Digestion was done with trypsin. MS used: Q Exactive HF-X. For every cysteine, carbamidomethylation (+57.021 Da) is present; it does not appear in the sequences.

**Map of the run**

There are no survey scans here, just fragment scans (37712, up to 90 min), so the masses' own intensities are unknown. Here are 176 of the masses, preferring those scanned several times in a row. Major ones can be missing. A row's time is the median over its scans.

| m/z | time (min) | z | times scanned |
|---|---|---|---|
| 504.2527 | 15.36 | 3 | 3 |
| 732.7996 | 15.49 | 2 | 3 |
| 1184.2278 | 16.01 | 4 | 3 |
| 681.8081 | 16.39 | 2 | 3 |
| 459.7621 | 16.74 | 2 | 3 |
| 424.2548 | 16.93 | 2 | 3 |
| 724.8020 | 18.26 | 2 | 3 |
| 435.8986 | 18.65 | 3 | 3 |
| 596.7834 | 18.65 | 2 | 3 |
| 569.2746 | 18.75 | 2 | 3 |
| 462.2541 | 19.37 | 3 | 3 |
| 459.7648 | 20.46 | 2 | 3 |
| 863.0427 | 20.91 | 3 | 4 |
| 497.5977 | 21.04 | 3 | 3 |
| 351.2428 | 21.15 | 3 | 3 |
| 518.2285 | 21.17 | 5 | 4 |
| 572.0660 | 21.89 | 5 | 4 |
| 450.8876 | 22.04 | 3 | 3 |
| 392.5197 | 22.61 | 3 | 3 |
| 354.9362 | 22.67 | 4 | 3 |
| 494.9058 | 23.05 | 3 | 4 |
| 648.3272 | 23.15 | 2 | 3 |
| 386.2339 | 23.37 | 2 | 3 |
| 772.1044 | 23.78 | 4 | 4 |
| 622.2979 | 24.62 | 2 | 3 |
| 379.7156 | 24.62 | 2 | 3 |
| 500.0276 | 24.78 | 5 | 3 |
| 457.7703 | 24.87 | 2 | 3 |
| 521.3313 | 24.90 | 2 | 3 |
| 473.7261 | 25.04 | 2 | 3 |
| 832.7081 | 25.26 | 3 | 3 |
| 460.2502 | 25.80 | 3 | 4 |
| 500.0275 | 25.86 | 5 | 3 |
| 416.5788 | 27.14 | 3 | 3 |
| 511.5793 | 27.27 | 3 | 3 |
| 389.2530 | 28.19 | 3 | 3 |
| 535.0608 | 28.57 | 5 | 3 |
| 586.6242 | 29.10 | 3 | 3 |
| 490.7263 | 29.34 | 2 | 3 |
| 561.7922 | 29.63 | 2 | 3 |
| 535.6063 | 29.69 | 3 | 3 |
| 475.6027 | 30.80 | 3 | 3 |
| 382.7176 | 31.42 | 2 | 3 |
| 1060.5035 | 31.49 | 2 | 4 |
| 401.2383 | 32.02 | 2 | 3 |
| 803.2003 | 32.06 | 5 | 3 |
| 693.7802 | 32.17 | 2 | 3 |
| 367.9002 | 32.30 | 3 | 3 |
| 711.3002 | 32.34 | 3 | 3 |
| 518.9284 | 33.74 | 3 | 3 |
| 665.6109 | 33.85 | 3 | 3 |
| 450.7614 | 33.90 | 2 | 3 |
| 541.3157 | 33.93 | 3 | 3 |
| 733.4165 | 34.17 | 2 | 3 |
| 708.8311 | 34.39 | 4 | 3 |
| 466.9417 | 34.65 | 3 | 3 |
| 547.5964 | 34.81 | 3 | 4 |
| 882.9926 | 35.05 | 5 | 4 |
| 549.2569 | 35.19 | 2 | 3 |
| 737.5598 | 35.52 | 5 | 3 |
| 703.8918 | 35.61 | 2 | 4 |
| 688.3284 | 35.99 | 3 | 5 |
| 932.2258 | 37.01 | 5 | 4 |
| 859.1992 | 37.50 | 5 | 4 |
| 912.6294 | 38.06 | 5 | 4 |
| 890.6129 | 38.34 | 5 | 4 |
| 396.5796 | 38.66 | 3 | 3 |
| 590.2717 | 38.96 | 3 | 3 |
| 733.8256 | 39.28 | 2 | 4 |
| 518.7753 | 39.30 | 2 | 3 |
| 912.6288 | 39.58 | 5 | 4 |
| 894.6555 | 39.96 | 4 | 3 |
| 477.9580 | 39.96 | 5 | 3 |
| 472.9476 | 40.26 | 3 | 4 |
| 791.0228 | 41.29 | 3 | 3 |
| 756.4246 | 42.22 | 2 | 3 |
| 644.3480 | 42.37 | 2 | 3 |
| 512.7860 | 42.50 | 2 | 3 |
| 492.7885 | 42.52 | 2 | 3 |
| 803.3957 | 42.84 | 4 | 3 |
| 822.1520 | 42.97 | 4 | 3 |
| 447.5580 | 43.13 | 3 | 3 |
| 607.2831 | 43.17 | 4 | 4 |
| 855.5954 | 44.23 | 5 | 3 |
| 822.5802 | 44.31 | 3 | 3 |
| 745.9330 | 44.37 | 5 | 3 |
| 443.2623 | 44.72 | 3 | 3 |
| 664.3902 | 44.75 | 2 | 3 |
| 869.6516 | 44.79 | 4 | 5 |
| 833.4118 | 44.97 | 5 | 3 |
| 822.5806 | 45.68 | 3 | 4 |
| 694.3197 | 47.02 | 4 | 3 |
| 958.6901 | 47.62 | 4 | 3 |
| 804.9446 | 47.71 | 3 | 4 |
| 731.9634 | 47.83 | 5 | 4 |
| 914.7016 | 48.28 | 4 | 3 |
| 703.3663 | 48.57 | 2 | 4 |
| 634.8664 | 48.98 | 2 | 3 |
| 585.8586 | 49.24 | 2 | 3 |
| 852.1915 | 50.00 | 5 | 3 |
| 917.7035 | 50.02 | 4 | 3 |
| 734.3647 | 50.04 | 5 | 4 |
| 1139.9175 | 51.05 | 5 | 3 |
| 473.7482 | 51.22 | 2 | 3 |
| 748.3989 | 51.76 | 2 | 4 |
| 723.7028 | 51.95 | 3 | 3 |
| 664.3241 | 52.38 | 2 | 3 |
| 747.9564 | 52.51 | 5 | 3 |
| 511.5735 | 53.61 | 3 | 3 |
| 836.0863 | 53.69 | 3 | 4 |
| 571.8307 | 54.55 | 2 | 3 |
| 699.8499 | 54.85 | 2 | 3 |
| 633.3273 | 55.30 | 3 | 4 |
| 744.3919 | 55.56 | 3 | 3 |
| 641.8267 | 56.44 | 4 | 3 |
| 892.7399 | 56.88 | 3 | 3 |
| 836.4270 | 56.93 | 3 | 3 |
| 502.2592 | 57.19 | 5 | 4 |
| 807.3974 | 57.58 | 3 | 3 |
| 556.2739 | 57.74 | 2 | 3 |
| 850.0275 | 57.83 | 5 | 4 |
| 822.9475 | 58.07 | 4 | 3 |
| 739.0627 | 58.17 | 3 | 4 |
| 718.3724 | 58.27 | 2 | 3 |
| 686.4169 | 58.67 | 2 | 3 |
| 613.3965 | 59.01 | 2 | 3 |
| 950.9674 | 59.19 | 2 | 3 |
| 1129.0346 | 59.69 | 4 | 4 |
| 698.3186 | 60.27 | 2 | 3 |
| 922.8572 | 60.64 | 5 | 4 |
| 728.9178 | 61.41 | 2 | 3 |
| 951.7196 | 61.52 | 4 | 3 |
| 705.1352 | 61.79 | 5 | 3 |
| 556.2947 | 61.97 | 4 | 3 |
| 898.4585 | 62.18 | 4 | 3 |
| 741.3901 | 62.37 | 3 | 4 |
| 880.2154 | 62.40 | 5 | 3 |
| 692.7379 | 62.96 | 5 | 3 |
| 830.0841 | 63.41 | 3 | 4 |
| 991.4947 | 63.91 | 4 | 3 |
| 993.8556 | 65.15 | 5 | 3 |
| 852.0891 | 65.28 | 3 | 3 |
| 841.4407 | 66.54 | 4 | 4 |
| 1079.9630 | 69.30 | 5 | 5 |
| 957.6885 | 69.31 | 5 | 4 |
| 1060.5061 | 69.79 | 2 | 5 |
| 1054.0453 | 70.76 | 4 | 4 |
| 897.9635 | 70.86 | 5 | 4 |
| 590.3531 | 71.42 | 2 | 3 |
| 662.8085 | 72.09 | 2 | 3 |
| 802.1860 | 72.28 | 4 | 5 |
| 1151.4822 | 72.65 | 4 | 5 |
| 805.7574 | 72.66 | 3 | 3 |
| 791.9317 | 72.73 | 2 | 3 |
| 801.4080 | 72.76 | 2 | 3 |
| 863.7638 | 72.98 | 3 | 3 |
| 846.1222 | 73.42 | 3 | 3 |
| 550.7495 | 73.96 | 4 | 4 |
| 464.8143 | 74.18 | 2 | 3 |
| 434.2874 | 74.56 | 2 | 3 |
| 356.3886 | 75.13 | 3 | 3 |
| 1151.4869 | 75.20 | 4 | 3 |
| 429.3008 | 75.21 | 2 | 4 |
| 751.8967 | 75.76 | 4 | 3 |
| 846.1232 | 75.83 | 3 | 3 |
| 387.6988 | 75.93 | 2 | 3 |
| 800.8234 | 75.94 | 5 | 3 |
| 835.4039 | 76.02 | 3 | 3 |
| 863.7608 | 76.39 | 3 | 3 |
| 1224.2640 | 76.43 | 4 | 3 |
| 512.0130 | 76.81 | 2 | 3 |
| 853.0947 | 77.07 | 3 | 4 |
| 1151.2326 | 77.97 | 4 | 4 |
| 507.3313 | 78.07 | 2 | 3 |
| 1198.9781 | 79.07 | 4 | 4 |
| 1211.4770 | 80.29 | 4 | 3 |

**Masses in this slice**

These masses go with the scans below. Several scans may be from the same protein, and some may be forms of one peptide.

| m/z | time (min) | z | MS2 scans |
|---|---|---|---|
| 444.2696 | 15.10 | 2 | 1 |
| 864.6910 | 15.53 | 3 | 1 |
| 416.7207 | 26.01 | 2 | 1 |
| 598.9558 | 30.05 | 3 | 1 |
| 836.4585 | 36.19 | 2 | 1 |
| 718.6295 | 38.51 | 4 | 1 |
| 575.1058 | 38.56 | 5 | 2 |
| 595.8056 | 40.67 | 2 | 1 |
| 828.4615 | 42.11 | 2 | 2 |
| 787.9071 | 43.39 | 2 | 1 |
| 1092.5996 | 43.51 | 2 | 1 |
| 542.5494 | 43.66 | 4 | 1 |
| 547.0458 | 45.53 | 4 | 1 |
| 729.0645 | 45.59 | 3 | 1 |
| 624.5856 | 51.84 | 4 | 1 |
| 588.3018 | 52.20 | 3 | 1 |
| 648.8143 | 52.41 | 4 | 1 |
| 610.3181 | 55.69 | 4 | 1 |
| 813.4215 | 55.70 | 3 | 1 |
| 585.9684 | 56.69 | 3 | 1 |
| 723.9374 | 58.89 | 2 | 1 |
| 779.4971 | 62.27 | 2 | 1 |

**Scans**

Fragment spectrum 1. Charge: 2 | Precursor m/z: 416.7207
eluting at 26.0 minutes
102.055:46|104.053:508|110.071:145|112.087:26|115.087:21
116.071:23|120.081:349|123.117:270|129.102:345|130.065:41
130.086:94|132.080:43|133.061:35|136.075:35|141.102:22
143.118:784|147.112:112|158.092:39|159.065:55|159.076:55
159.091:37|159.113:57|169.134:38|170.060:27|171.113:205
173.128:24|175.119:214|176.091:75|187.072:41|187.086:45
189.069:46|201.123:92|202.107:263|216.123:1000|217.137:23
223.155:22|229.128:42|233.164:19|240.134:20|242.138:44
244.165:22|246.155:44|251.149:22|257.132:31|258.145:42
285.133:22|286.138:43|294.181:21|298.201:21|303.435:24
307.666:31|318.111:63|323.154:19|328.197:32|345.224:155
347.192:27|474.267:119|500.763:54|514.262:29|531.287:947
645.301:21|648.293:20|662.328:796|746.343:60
Candidates, best first: {"GLMGEVAR": 0.99}
Peak assignments: immonium E at 102.055 | immonium M at 104.053 | immonium R-NH3 at 112.087 | a2 at 143.118 | y1-NH3 at 158.092 | internal GE-CO at 159.076 | b2 at 171.113 | y1 at 175.119 | internal GE at 187.072 | internal MG at 189.069 | y2-NH3 at 229.128 | y2 at 246.155 | internal GEV at 286.138 | internal MGE at 318.111 | y6-NH3++ at 323.154 | y3-NH3 at 328.197 | y3 at 345.224 | y4 at 474.267 | y5-NH3 at 514.262 | y5 at 531.287 | y6-NH3 at 645.301 | y6 at 662.328

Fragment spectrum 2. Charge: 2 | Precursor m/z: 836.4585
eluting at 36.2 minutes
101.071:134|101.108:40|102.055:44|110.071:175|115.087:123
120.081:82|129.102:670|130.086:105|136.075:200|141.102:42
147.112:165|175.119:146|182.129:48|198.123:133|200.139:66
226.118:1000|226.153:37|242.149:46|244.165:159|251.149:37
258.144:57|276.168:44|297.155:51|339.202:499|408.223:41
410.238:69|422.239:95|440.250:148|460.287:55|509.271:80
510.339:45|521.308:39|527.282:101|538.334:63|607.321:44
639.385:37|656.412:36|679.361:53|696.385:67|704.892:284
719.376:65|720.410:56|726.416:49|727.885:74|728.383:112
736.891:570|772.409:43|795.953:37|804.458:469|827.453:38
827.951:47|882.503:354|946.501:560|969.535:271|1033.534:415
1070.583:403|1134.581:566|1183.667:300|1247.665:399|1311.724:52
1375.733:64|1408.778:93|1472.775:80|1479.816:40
Candidates, best first: {"KAPQLTSPELM(+15.99)ALTR": 0.99}
Peak assignments: immonium Q at 101.071 | a1 at 101.108 | immonium E at 102.055 | y1 at 175.119 | b2-H2O at 182.129 | b2 at 200.139 | y2 at 276.168 | internal APQ at 297.155 | internal PQL at 339.202 | b4-NH3 at 408.223 | internal APQL at 410.238 | internal PQLT at 440.250 | y4 at 460.287 | a5 at 510.339 | b5-NH3 at 521.308 | internal PQLTS at 527.282 | b5 at 538.334 | y5 at 607.321 | b6 at 639.385 | y6-CH4SO at 656.412 | y12-H2O++ at 679.361 | y13-CH4SO++ at 704.892 | y6 at 720.410 | b7 at 726.416 | y13-H2O++ at 727.885 | y13-NH3++ at 728.383 | y13++ at 736.891 | y14++ at 772.409 | prec-CH4SO++ at 804.458 | prec-H2O++ at 827.453 | prec-NH3++ at 827.951 | y8-CH4SO at 882.503 | y8 at 946.501 | y9-CH4SO at 969.535 | y9 at 1033.534 | y10-CH4SO at 1070.583 | y10 at 1134.581 | y11-CH4SO at 1183.667 | y11 at 1247.665 | y12-CH4SO at 1311.724 | y12 at 1375.733 | y13-CH4SO at 1408.778 | y13 at 1472.775 | y14-CH4SO at 1479.816

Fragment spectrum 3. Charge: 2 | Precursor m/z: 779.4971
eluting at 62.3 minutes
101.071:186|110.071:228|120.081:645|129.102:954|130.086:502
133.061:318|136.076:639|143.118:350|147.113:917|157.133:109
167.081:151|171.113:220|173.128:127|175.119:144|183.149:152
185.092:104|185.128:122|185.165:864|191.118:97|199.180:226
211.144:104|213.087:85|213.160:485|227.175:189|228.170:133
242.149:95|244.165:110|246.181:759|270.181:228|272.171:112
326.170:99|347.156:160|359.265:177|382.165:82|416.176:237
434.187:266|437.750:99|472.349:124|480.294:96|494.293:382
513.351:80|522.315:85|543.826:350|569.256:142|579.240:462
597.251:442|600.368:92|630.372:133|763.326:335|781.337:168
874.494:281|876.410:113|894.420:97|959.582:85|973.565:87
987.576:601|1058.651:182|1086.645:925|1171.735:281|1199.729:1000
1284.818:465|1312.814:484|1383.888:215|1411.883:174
Candidates, best first: {"IVFNRPFLVLIVK": 0.99}
Peak assignments: immonium F at 120.081 | y1-H2O at 129.102 | y1-NH3 at 130.086 | y1 at 147.113 | a2 at 185.165 | internal LI-CO at 199.180 | b2 at 213.160 | internal LI at 227.175 | y2-H2O at 228.170 | y2 at 246.181 | y3 at 359.265 | b7++ at 437.750 | y4 at 472.349 | b8++ at 494.293 | b9++ at 543.826 | b10++ at 600.368 | b5 at 630.372 | b7 at 874.494 | a8 at 959.582 | b8 at 987.576 | a9 at 1058.651 | b9 at 1086.645 | a10 at 1171.735 | b10 at 1199.729 | a11 at 1284.818 | b11 at 1312.814 | a12 at 1383.888 | b12 at 1411.883

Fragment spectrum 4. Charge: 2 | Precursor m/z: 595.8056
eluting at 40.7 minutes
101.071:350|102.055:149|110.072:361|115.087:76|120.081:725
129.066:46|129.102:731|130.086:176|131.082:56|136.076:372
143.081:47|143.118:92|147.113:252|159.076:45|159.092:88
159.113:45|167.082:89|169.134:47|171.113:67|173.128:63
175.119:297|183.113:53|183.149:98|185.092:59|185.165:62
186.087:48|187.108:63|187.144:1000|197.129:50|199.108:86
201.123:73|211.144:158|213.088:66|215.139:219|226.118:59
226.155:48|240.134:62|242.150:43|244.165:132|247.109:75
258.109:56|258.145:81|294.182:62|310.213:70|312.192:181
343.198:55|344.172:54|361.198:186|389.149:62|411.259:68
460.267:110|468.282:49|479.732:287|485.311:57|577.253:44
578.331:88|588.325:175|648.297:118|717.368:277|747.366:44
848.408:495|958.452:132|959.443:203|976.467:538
Candidates, best first: {"TLQMEQVWR": 0.99}
Peak assignments: immonium Q at 101.071 | immonium E at 102.055 | immonium W at 159.092 | y1 at 175.119 | a2 at 187.144 | b2-H2O at 197.129 | b2 at 215.139 | internal LQ at 242.150 | internal EQ at 258.109 | b3 at 343.198 | y2-NH3 at 344.172 | y2 at 361.198 | internal QME at 389.149 | y3 at 460.267 | y7-H2O++ at 479.732 | y4 at 588.325 | y5 at 717.368 | y6 at 848.408 | y7-H2O at 958.452 | y7-NH3 at 959.443 | y7 at 976.467

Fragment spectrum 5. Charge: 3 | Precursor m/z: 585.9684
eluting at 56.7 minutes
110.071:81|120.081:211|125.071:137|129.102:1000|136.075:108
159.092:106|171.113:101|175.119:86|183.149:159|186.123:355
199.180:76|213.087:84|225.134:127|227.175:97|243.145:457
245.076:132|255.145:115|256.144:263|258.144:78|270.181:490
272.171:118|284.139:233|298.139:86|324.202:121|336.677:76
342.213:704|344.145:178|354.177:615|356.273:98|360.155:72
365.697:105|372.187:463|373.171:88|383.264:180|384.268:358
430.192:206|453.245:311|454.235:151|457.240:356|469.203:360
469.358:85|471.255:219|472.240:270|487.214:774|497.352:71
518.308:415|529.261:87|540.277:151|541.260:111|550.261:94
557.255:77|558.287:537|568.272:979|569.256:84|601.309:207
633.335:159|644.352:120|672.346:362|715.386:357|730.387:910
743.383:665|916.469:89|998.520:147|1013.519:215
Candidates, best first: {"RAPEFAAPWPDFVPR": 0.99}
Peak assignments: immonium F at 120.081 | immonium W at 159.092 | y1 at 175.119 | y3++ at 186.123 | y2-NH3 at 255.145 | y2 at 272.171 | internal APE at 298.139 | b6++ at 336.677 | internal PDF at 360.155 | y6++ at 365.697 | y4 at 518.308 | b5 at 601.309 | y5 at 633.335 | a6 at 644.352 | b6 at 672.346 | a7 at 715.386 | y6 at 730.387 | b7 at 743.383 | y7 at 916.469 | y8 at 1013.519

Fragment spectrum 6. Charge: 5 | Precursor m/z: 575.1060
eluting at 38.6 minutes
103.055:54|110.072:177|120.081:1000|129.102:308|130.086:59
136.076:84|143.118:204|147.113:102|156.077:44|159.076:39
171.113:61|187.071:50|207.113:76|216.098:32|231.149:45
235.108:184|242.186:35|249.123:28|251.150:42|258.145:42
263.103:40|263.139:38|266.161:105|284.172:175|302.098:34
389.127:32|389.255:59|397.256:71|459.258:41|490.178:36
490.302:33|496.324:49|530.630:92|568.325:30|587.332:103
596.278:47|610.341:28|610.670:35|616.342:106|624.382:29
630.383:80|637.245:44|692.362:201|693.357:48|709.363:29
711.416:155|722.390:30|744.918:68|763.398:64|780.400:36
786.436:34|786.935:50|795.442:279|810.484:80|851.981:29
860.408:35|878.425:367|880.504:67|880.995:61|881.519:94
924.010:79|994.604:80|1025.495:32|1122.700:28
Candidates, best first: {"KIFTSDADFSGITNDHKLAVSQVIHK": 0.99}
Peak assignments: immonium H at 110.072 | immonium F at 120.081 | y1-H2O at 129.102 | y1-NH3 at 130.086 | internal GI-CO at 143.118 | y1 at 147.113 | internal DA-CO at 159.076 | internal GI at 171.113 | internal DA at 187.071 | internal FS-CO at 207.113 | internal TN at 216.098 | internal FS at 235.108 | b2 at 242.186 | internal FT at 249.123 | internal IH at 251.150 | internal SGI at 258.145 | internal DF at 263.103 | y2-H2O at 266.161 | y2 at 284.172 | internal DAD at 302.098 | b3 at 389.255 | y3 at 397.256 | b4 at 490.302 | y4 at 496.324 | y14+++ at 530.630 | y15+++ at 568.325 | y16+++ at 587.332 | y17+++ at 616.342 | y5 at 624.382 | y11++ at 630.383 | b6 at 692.362 | y6 at 711.416 | y13++ at 744.918 | b7 at 763.398 | y14-H2O++ at 786.436 | y14-NH3++ at 786.935 | y14++ at 795.442 | y7 at 810.484 | y15++ at 851.981 | b8-H2O at 860.408 | b8 at 878.425 | y8 at 881.519 | y17++ at 924.010 | y9 at 994.604 | b9 at 1025.495 | y10 at 1122.700

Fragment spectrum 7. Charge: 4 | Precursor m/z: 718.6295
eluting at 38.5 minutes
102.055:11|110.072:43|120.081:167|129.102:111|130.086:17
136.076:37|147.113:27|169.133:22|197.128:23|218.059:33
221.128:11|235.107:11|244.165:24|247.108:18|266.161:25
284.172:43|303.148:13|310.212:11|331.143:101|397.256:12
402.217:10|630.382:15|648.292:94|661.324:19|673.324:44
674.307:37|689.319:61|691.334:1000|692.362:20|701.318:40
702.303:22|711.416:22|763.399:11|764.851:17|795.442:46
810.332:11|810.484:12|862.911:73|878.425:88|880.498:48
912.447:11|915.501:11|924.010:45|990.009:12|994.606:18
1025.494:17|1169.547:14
Same neutral mass as scan 6, at another charge and at about the same time. Recurring here: that scan's y2, y3, y6, y7, y9, y11++, y14++ and y17++.
Candidates, best first: {"KIFTSDADFSGITNDHKLAVSQVIHK": 0.99}
Peak assignments: immonium H at 110.072 | immonium F at 120.081 | y1-H2O at 129.102 | y1-NH3 at 130.086 | y1 at 147.113 | y2-H2O at 266.161 | y2 at 284.172 | y3 at 397.256 | y11++ at 630.382 | b6 at 692.362 | y6 at 711.416 | b7 at 763.399 | y14++ at 795.442 | y7 at 810.484 | b8 at 878.425 | y16++ at 880.498 | y17-NH3++ at 915.501 | y17++ at 924.010 | y9 at 994.606 | b9 at 1025.494 | b11 at 1169.547

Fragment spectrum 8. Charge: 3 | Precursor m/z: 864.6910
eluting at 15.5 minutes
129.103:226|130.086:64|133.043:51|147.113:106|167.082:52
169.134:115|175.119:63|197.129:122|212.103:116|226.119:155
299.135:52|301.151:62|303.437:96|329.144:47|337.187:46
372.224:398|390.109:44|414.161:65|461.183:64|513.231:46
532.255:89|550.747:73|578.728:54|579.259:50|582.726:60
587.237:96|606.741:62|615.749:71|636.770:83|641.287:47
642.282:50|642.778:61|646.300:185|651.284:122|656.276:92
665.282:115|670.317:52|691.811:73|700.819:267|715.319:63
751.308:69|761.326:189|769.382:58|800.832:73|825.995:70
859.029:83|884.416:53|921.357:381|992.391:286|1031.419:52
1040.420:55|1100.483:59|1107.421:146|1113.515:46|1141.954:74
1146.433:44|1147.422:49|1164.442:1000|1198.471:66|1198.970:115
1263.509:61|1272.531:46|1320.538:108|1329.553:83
Candidates, best first: {"VPNSDQKDTDGDGVGDACDNCPQK": 0.99}
Peak assignments: y1-H2O at 129.103 | y1-NH3 at 130.086 | immonium C(cam) at 133.043 | y1 at 147.113 | a2 at 169.134 | b2 at 197.129 | internal PN at 212.103 | internal PQ at 226.119 | internal PNS at 299.135 | internal GDGV at 329.144 | y3 at 372.224 | internal CDN at 390.109 | internal PNSD at 414.161 | y7++ at 461.183 | b5 at 513.231 | y4 at 532.255 | b10++ at 550.747 | b11++ at 579.259 | y10++ at 582.726 | b12++ at 636.770 | b6 at 641.287 | y5 at 646.300 | b13-H2O++ at 656.276 | b13++ at 665.282 | internal PNSDQK at 670.317 | y6 at 761.326 | b7 at 769.382 | b16++ at 800.832 | b8 at 884.416 | y7 at 921.357 | y8 at 992.391 | y19-H2O++ at 1031.419 | y19++ at 1040.420 | b10 at 1100.483 | y9 at 1107.421 | y10-H2O at 1146.433 | y10-NH3 at 1147.422 | y10 at 1164.442 | y22++ at 1198.471 | y22++ M+1 at 1198.970 | y11 at 1263.509 | b12 at 1272.531 | y12 at 1320.538 | b13 at 1329.553

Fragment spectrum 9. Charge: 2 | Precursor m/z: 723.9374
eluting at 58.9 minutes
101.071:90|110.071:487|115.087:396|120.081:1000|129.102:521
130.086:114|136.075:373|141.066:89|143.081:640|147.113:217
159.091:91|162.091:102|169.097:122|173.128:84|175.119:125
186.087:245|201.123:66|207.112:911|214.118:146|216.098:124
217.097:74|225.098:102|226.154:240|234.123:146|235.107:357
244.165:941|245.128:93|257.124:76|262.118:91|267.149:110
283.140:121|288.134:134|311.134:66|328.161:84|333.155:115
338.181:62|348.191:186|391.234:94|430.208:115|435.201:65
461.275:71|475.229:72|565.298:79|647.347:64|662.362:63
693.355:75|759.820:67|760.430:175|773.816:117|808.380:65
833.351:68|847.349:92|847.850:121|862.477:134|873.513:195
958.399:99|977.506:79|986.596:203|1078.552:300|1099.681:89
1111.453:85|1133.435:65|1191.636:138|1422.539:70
Candidates, best first: {"SFLLLILEKNTR": 0.99}
Peak assignments: immonium F at 120.081 | y1 at 175.119 | a2 at 207.112 | b2-H2O at 217.097 | b2 at 235.107 | b3 at 348.191 | b4 at 461.275 | y5 at 647.347 | y6 at 760.430 | y7 at 873.513 | y8 at 986.596 | y9 at 1099.681

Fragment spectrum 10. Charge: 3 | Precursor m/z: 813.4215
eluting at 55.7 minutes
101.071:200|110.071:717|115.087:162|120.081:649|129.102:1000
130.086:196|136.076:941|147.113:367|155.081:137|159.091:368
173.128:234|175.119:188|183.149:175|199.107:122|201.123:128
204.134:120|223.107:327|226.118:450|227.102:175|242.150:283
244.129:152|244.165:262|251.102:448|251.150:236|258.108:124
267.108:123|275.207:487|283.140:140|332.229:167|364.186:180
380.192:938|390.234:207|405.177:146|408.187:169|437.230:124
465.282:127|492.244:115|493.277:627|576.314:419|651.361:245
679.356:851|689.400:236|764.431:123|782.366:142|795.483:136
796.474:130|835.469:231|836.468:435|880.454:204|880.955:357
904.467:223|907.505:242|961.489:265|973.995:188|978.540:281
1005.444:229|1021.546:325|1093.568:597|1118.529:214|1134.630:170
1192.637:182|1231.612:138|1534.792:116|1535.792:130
Candidates, best first: {"IEHLWPQGPSTVDAAFLWDKK": 0.99}
Peak assignments: immonium Q at 101.071 | immonium H at 110.071 | immonium F at 120.081 | y1-H2O at 129.102 | y1-NH3 at 130.086 | y1 at 147.113 | internal GP at 155.081 | immonium W at 159.091 | internal TV-CO at 173.128 | internal TV at 201.123 | internal PQ at 226.118 | internal DK at 244.129 | internal HL at 251.150 | internal DAA at 258.108 | internal EH at 267.108 | y2 at 275.207 | internal PQG at 283.140 | b3 at 380.192 | y3 at 390.234 | internal DAAF at 405.177 | internal HLW at 437.230 | a4 at 465.282 | b4 at 493.277 | y4 at 576.314 | a5 at 651.361 | b5 at 679.356 | y5 at 689.400 | y6 at 836.468 | y16++ at 880.454 | y16++ M+1 at 880.955 | b7 at 904.467 | y7 at 907.505 | b8 at 961.489 | y8 at 978.540 | y9 at 1093.568 | y10 at 1192.637 | y14 at 1534.792 | y14 M+1 at 1535.792
Likely co-fragmented peptide: SYIQLWAFDAVKGK (2+, m/z 813.44): y2 at 204.134 | b2 at 251.102 | y3 at 332.229 | b3 at 364.186 | b4 at 492.244 | y7 at 764.431 | y8 at 835.469 | y9 at 1021.546 | y10 at 1134.630

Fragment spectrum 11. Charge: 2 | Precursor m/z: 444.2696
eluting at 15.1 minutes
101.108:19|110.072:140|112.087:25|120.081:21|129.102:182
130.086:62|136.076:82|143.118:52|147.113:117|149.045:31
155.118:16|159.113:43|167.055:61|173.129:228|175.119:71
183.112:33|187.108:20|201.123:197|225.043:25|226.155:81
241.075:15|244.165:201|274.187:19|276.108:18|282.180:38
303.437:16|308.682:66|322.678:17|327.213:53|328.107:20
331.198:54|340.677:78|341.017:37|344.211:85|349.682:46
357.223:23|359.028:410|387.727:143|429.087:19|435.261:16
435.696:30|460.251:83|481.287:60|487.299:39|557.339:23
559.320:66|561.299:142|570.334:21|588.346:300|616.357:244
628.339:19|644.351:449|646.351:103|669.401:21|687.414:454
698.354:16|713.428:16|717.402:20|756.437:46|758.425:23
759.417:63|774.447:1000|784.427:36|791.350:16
Candidates, best first: {"ISVTRPSK": 0.98}
Peak assignments: immonium K at 101.108 | immonium R-NH3 at 112.087 | y1-H2O at 129.102 | y1-NH3 at 130.086 | y1 at 147.113 | internal SV-CO at 159.113 | a2 at 173.129 | b2-H2O at 183.112 | internal SV at 187.108 | b2 at 201.123 | b3-H2O at 282.180 | y3 at 331.198 | y6++ at 344.211 | internal VTR at 357.223 | y7++ at 387.727 | prec-H2O++ at 435.261 | y4 at 487.299 | b5 at 557.339 | y5-H2O at 570.334 | y5 at 588.346 | y6-H2O at 669.401 | y6 at 687.414 | y7-H2O at 756.437 | y7 at 774.447

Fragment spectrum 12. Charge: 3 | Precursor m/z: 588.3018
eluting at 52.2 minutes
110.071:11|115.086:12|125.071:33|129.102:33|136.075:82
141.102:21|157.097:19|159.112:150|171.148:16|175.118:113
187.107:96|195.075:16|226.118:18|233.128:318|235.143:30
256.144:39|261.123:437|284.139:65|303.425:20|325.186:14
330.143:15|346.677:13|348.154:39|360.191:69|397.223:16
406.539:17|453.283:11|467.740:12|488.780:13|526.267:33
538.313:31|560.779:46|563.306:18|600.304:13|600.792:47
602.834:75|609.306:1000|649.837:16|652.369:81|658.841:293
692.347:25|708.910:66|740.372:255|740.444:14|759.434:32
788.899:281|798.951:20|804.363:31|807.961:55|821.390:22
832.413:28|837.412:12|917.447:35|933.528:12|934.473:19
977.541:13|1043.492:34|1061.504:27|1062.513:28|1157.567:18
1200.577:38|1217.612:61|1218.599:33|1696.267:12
Candidates, best first: {"VSPYVPWIEETMRR": 0.99}
Peak assignments: immonium Y at 136.075 | a2 at 159.112 | y1 at 175.118 | b2 at 187.107 | internal PY-CO at 233.128 | internal PW-CO at 256.144 | internal PY at 261.123 | internal PW at 284.139 | internal SPY-H2O at 330.143 | y5++ at 346.677 | internal SPY at 348.154 | internal PYV at 360.191 | internal PWI at 397.223 | y7++ at 467.740 | y12+++ at 526.267 | y8++ at 560.779 | y4 at 563.306 | y9-H2O++ at 600.304 | y9-NH3++ at 600.792 | y9++ at 609.306 | y10-H2O++ at 649.837 | y10++ at 658.841 | y5 at 692.347 | y11++ at 740.372 | y12++ at 788.899 | y6-NH3 at 804.363 | y6 at 821.390 | y13++ at 832.413 | y7-NH3 at 917.447 | y7 at 934.473 | y9 at 1217.612

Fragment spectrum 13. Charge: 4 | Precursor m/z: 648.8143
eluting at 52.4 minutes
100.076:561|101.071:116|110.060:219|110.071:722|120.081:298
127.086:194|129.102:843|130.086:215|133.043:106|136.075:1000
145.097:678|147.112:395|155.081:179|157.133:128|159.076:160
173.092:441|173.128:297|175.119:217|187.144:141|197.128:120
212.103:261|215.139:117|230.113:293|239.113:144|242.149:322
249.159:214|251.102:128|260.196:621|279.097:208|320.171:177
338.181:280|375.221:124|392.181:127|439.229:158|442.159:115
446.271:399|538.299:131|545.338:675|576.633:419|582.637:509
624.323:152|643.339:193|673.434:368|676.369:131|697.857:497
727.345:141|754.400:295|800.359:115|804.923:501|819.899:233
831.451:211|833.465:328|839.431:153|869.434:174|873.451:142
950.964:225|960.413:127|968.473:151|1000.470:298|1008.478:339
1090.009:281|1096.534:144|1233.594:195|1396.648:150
Candidates, best first: {"ATGALYDYVNKYHQEYMGLDLK": 0.99}
Peak assignments: immonium Q at 101.071 | immonium H at 110.071 | y1-H2O at 129.102 | y1-NH3 at 130.086 | immonium Y at 136.075 | a2 at 145.097 | y1 at 147.112 | b2-H2O at 155.081 | internal TG at 159.076 | b2 at 173.092 | b3-H2O at 212.103 | b3 at 230.113 | internal GAL at 242.149 | internal YD-CO at 251.102 | y2 at 260.196 | internal YD at 279.097 | y3 at 375.221 | internal LYD at 392.181 | internal YDY at 442.159 | y6 at 676.369 | y13++ at 819.899 | y7 at 839.431 | y14++ at 869.434 | y15++ at 950.964 | y8 at 968.473 | y16++ at 1008.478 | y17++ at 1090.009 | y9 at 1096.534 | y10 at 1233.594 | y11 at 1396.648
Likely co-fragmented peptide: SLHTLFGDELCKVASLR (3+, m/z 649.34): y1 at 175.119 | b3 at 338.181 | b4 at 439.229 | y4 at 446.271 | y5 at 545.338 | y6 at 673.434 | y7 at 833.465 | b9 at 1000.470

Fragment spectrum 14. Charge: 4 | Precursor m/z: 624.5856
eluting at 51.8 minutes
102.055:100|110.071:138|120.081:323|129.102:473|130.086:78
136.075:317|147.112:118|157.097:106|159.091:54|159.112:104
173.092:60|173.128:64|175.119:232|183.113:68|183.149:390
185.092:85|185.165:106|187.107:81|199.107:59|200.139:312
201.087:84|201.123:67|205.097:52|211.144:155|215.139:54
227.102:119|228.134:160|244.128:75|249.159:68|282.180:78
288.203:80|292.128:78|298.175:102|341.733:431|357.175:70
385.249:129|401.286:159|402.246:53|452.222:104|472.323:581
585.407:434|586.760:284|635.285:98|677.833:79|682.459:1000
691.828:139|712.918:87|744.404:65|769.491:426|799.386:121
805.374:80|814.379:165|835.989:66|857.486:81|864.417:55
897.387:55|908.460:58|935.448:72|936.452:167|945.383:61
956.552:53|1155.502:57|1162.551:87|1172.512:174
Candidates, best first: {"NLEKCDHFQPISTGVSPLALIR": 0.99}
Peak assignments: immonium E at 102.055 | immonium H at 110.071 | immonium F at 120.081 | internal GV-CO at 129.102 | internal GV at 157.097 | internal VS-CO at 159.112 | internal IS-CO at 173.128 | y1 at 175.119 | internal IS-H2O at 183.113 | internal PI-CO at 183.149 | internal SP at 185.092 | internal VS at 187.107 | a2 at 200.139 | internal IS at 201.123 | internal PI at 211.144 | b2 at 228.134 | internal GVS at 244.128 | internal PLA at 282.180 | y2 at 288.203 | internal PIS at 298.175 | y6++ at 341.733 | b3 at 357.175 | y7++ at 385.249 | y3 at 401.286 | y4 at 472.323 | y5 at 585.407 | b9++ at 586.760 | b10++ at 635.285 | y6 at 682.459 | b11++ at 691.828 | y7 at 769.491 | b14-H2O++ at 805.374 | b14++ at 814.379 | b7 at 897.387 | b9 at 1172.512

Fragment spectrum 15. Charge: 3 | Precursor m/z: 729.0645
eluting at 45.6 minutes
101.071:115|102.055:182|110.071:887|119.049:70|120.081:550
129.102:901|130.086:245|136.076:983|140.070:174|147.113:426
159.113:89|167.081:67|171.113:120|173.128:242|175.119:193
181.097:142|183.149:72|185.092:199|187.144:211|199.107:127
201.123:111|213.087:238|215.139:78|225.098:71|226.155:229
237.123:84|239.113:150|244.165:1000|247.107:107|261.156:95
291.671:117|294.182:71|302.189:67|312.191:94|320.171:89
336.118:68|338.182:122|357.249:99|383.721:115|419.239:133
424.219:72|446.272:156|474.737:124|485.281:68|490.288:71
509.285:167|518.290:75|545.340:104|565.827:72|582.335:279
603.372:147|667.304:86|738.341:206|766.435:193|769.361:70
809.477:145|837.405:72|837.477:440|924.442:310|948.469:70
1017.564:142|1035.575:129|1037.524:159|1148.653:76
Candidates, best first: {"RHPVLYAPTILSVAN(+0.98)QYNK": 0.65, "RHPVLYAPTILSVANQ(+0.98)YNK": 0.30}
Peak assignments (best match): immonium Q at 101.071 | immonium H at 110.071 | y1-H2O at 129.102 | y1-NH3 at 130.086 | immonium Y at 136.076 | y1 at 147.113 | internal VA at 171.113 | internal LS-CO at 173.128 | internal PT-H2O at 181.097 | internal TI-CO at 187.144 | internal PT at 199.107 | internal LS at 201.123 | internal TI at 215.139 | y2 at 261.156 | internal PTI-H2O at 294.182 | b5++ at 302.189 | internal PTI at 312.191 | b6++ at 383.721 | b7++ at 419.239 | y3 at 424.219 | b4 at 490.288 | b9-H2O++ at 509.285 | b9++ at 518.290 | b10-H2O++ at 565.827 | b5 at 603.372 | y5 at 667.304 | y6 at 738.341 | b6 at 766.435 | a7 at 809.477 | y7 at 837.405 | b7 at 837.477 | y8 at 924.442 | b9-H2O at 1017.564 | b9 at 1035.575 | y9 at 1037.524 | b10 at 1148.653

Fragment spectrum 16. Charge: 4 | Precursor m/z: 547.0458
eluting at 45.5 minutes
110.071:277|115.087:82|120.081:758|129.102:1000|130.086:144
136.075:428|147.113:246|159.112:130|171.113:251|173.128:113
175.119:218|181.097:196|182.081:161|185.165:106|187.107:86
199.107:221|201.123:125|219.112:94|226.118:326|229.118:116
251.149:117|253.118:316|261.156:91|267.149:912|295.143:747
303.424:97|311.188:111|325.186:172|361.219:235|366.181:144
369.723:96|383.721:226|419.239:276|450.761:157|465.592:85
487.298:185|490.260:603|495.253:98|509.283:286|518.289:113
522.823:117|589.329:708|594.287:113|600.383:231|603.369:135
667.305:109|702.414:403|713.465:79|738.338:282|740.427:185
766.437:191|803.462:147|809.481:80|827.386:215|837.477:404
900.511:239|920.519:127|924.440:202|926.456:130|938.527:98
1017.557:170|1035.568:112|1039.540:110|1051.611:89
Candidates, best first: {"RHPVLYAPTILSVAN(+0.98)QYNK": 0.70, "RHPVLYAPTILSVANQ(+0.98)YNK": 0.20, "RHPVLYAPTILSVANQYN(+0.98)K": 0.05}
Peak assignments (best match): immonium H at 110.071 | y1-H2O at 129.102 | y1-NH3 at 130.086 | immonium Y at 136.075 | y1 at 147.113 | b3-H2O++ at 187.107 | y2 at 261.156 | b6++ at 383.721 | b7++ at 419.239 | b9-H2O++ at 509.283 | b9++ at 518.289 | b5 at 603.369 | y5 at 667.305 | y6 at 738.338 | b6 at 766.437 | a7 at 809.481 | b7 at 837.477 | y8 at 924.440 | b9-H2O at 1017.557 | b9 at 1035.568

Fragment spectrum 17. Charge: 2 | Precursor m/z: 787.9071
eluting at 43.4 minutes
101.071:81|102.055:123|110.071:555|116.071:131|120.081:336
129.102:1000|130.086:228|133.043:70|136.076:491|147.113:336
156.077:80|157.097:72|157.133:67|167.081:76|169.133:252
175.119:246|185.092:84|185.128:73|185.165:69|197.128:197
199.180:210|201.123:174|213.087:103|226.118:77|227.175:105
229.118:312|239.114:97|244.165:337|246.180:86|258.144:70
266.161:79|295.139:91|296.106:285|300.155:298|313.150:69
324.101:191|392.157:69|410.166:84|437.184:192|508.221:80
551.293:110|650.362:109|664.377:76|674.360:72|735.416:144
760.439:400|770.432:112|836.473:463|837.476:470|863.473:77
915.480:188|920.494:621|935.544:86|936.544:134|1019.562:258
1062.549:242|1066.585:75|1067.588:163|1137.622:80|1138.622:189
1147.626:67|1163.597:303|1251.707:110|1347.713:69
Candidates, best first: {"EGGPSQVGQALSFAAR": 0.90}
Peak assignments: immonium Q at 101.071 | a1 at 102.055 | immonium F at 120.081 | y1 at 175.119 | b5-H2O at 410.166 | y5 at 551.293 | y6 at 664.377 | y7 at 735.416 | y8 at 863.473 | y9 at 920.494 | y10 at 1019.562 | y11 at 1147.626

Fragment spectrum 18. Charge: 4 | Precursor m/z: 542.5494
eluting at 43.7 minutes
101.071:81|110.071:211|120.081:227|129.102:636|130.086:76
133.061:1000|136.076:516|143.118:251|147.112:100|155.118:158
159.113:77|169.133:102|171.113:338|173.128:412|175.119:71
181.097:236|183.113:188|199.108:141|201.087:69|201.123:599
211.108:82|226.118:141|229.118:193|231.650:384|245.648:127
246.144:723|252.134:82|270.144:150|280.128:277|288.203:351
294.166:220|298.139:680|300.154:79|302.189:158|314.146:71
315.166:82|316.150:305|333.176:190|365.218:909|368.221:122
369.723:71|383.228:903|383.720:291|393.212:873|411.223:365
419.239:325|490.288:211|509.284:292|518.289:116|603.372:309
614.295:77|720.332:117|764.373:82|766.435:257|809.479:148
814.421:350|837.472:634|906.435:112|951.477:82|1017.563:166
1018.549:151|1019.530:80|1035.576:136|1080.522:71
Candidates, best first: {"RHPVLYAPTILSVANQYN(-17.03)K": 0.45, "RHPVLYAPTILSVAN(-17.03)QYNK": 0.15, "RHPVLYAPTILSVANQ(-17.03)YNK": 0.10, "other": 0.30}
Peak assignments (best match): immonium Q at 101.071 | immonium H at 110.071 | y1-H2O at 129.102 | y1-NH3 at 130.086 | immonium Y at 136.076 | y1 at 147.112 | y2-H2O at 226.118 | b4++ at 245.648 | internal APT-H2O at 252.134 | internal APT at 270.144 | b2 at 294.166 | b5++ at 302.189 | internal ANQ at 314.146 | internal APTI at 383.228 | b6++ at 383.720 | b7++ at 419.239 | b4 at 490.288 | b9-H2O++ at 509.284 | b9++ at 518.289 | b5 at 603.372 | y6 at 720.332 | b6 at 766.435 | a7 at 809.479 | b7 at 837.472 | y8 at 906.435 | b9-H2O at 1017.563 | b9-NH3 at 1018.549 | b9 at 1035.576

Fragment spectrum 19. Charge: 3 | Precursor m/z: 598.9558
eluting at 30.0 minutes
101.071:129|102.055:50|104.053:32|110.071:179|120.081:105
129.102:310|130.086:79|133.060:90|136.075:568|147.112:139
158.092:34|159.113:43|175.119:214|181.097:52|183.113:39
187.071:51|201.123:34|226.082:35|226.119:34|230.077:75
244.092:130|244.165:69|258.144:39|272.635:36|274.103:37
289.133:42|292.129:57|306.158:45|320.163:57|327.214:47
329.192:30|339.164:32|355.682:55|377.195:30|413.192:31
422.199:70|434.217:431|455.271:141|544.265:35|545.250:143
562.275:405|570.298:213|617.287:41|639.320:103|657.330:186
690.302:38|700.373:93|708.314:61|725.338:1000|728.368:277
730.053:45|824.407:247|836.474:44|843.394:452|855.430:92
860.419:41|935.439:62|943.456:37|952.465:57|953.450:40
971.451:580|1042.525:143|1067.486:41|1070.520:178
Candidates, best first: {"RGLQDSADQVYQGAMR": 0.99}
Peak assignments: immonium Q at 101.071 | immonium M at 104.053 | immonium Y at 136.075 | y1-NH3 at 158.092 | y1 at 175.119 | internal AD at 187.071 | internal QD at 244.092 | internal DSA at 274.103 | y2-NH3 at 289.133 | internal YQ at 292.129 | y2 at 306.158 | b6-H2O++ at 320.163 | b3 at 327.214 | b7-H2O++ at 355.682 | y3 at 377.195 | b8-H2O++ at 413.192 | b8++ at 422.199 | y4 at 434.217 | b4 at 455.271 | y5-NH3 at 545.250 | y5 at 562.275 | b5 at 570.298 | b6-H2O at 639.320 | b6 at 657.330 | a7 at 700.373 | y6-NH3 at 708.314 | y6 at 725.338 | b7 at 728.368 | y7 at 824.407 | b8 at 843.394 | y8-NH3 at 935.439 | a9 at 943.456 | y8 at 952.465 | b9-H2O at 953.450 | b9 at 971.451 | a10 at 1042.525 | y9 at 1067.486 | b10 at 1070.520

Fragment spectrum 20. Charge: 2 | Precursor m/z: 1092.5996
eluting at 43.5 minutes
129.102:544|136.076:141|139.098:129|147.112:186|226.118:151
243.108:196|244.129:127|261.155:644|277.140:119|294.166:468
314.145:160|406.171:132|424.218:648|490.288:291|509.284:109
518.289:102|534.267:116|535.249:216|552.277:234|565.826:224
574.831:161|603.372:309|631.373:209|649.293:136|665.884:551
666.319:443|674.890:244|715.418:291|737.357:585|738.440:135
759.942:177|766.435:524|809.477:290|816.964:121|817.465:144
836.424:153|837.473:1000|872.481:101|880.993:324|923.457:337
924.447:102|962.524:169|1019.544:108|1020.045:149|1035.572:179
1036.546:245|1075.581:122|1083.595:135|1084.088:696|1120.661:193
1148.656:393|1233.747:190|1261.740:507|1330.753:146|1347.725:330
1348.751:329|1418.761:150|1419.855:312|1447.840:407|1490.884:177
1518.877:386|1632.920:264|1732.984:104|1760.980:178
Candidates, best first: {"RHPVLYAPTILSVANQYNK": 0.99}
Peak assignments: y1-H2O at 129.102 | immonium Y at 136.076 | y1 at 147.112 | internal NQ at 243.108 | y2-NH3 at 244.129 | y2 at 261.155 | b2-NH3 at 277.140 | b2 at 294.166 | internal ANQ at 314.145 | internal NQY at 406.171 | y3 at 424.218 | b4 at 490.288 | b9-H2O++ at 509.284 | b9++ at 518.289 | y4-H2O at 534.267 | y4-NH3 at 535.249 | y4 at 552.277 | b10-H2O++ at 565.826 | b10++ at 574.831 | b5 at 603.372 | b11++ at 631.373 | y5-NH3 at 649.293 | b12-H2O++ at 665.884 | y5 at 666.319 | b12++ at 674.890 | b13-H2O++ at 715.418 | y6 at 737.357 | a6 at 738.440 | b14++ at 759.942 | b6 at 766.435 | a7 at 809.477 | b15++ at 816.964 | b15++ M+1 at 817.465 | y7 at 836.424 | b7 at 837.473 | b16-NH3++ at 872.481 | b16++ at 880.993 | y8 at 923.457 | b17++ at 962.524 | b18++ at 1019.544 | b18++ M+1 at 1020.045 | b9 at 1035.572 | y9 at 1036.546 | prec-H2O++ at 1083.595 | prec-NH3++ at 1084.088 | a10 at 1120.661 | b10 at 1148.656 | a11 at 1233.747 | b11 at 1261.740 | b12-H2O at 1330.753 | y12 at 1347.725 | y13 at 1418.761 | b13 at 1447.840 | a14 at 1490.884 | b14 at 1518.877 | b15 at 1632.920 | a16 at 1732.984 | b16 at 1760.980

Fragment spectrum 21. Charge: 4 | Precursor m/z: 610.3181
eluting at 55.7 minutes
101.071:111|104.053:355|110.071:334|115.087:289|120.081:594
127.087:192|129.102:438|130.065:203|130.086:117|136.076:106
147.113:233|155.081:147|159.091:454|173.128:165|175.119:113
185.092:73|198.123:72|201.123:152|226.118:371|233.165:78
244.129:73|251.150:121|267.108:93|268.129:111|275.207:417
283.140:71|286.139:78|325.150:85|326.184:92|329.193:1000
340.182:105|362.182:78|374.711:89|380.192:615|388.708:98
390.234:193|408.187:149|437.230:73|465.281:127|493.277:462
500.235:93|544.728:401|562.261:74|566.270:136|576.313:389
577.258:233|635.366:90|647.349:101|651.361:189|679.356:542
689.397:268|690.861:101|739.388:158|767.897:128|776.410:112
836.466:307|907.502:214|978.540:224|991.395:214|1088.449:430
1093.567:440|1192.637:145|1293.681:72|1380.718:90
The same neutral mass as scan 10, at another charge and at about the same time. Recurring here: scan 10's y3, y4, y5, y6, y7, y8, y9 and y10.
Candidates, best first: {"IEHLWPQGPSTVDAAFLWDKK": 0.99}
Peak assignments: immonium Q at 101.071 | immonium H at 110.071 | immonium F at 120.081 | internal GP-CO at 127.087 | y1-H2O at 129.102 | y1-NH3 at 130.086 | y1 at 147.113 | internal GP at 155.081 | immonium W at 159.091 | internal TV-CO at 173.128 | internal PS at 185.092 | internal PQ-CO at 198.123 | internal TV at 201.123 | internal PQ at 226.118 | internal DK at 244.129 | internal HL at 251.150 | internal EH at 267.108 | internal PST-H2O at 268.129 | y2 at 275.207 | internal PQG at 283.140 | internal PST at 286.139 | b5++ at 340.182 | b3-H2O at 362.182 | b3 at 380.192 | b6++ at 388.708 | y3 at 390.234 | internal HLW at 437.230 | a4 at 465.281 | b4 at 493.277 | internal PSTVD at 500.235 | internal EHLW at 566.270 | y4 at 576.313 | y11++ at 647.349 | a5 at 651.361 | b5 at 679.356 | y5 at 689.397 | y12++ at 690.861 | y13++ at 739.388 | y14++ at 767.897 | b6 at 776.410 | y6 at 836.466 | y7 at 907.502 | y8 at 978.540 | y9 at 1093.567 | y10 at 1192.637 | y11 at 1293.681 | y12 at 1380.718

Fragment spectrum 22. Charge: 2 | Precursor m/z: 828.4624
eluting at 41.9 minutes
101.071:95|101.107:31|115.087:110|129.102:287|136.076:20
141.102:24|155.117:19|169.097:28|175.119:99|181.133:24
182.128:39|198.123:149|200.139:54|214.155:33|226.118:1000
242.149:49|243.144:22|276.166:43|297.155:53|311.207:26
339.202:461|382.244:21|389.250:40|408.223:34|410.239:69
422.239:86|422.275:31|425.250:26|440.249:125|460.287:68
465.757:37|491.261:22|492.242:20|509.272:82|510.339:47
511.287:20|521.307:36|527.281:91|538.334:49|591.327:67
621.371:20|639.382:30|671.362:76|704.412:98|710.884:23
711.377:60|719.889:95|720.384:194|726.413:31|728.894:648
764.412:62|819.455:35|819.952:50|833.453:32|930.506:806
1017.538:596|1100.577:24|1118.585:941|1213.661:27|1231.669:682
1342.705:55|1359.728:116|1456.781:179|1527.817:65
Against scan 2, the neutral mass is about 15.99 Da lighter. Recurring here: that scan's b2, b5, b6, b7, y1, y2 and y4. Shifted by that mass: scan 2's y5 to 591.327, y6 to 704.412, y8 to 930.506, y9 to 1017.538, y10 to 1118.585.
Candidates, best first: {"KAPQLTSPELMALTR": 0.99}
Peak assignments: immonium Q at 101.071 | a1 at 101.107 | internal AP-CO at 141.102 | internal AP at 169.097 | y1 at 175.119 | b2-H2O at 182.128 | internal PQ-CO at 198.123 | b2 at 200.139 | internal QL-CO at 214.155 | internal PQ at 226.118 | internal QL at 242.149 | y2 at 276.166 | internal APQ at 297.155 | internal PQL at 339.202 | y3 at 389.250 | b4-NH3 at 408.223 | internal APQL at 410.239 | b4 at 425.250 | internal PQLT at 440.249 | y4 at 460.287 | y8++ at 465.757 | y9++ at 509.272 | a5 at 510.339 | b5-NH3 at 521.307 | internal PQLTS at 527.281 | b5 at 538.334 | y5 at 591.327 | b6-H2O at 621.371 | b6 at 639.382 | y12-H2O++ at 671.362 | y6 at 704.412 | y13-H2O++ at 719.889 | y13-NH3++ at 720.384 | b7 at 726.413 | y13++ at 728.894 | y14++ at 764.412 | prec-H2O++ at 819.455 | prec-NH3++ at 819.952 | y7 at 833.453 | y8 at 930.506 | y9 at 1017.538 | y10-H2O at 1100.577 | y10 at 1118.585 | y11-H2O at 1213.661 | y11 at 1231.669 | y12-NH3 at 1342.705 | y12 at 1359.728 | y13 at 1456.781 | y14 at 1527.817

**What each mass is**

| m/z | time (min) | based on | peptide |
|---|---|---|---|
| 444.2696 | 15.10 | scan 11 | ISVTRPSK |
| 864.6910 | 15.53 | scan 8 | VPNSDQKDTDGDGVGDACDNCPQK |
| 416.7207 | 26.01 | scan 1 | GLMGEVAR |
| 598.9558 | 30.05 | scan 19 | RGLQDSADQVYQGAMR |
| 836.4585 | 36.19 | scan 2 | KAPQLTSPELM(+15.99)ALTR |
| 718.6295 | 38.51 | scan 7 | KIFTSDADFSGITNDHKLAVSQVIHK |
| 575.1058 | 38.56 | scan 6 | KIFTSDADFSGITNDHKLAVSQVIHK |
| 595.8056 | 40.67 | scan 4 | TLQMEQVWR |
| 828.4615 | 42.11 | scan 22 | KAPQLTSPELMALTR |
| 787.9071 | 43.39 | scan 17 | EGGPSQVGQALSFAAR |
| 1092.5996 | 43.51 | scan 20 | RHPVLYAPTILSVANQYNK |
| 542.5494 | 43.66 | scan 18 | RHPVLYAPTILSVANQYN(-17.03)K (only a guess) |
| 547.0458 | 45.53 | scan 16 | RHPVLYAPTILSVAN(+0.98)QYNK (site uncertain) |
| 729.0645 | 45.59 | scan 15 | RHPVLYAPTILSVAN(+0.98)QYNK (site uncertain) |
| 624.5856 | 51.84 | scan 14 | NLEKCDHFQPISTGVSPLALIR |
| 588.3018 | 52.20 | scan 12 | VSPYVPWIEETMRR |
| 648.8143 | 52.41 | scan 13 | ATGALYDYVNKYHQEYMGLDLK |
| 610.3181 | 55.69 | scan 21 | IEHLWPQGPSTVDAAFLWDKK |
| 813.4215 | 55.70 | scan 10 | IEHLWPQGPSTVDAAFLWDKK |
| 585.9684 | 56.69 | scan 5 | RAPEFAAPWPDFVPR |
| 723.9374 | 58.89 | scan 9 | SFLLLILEKNTR |
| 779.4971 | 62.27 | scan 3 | IVFNRPFLVLIVK |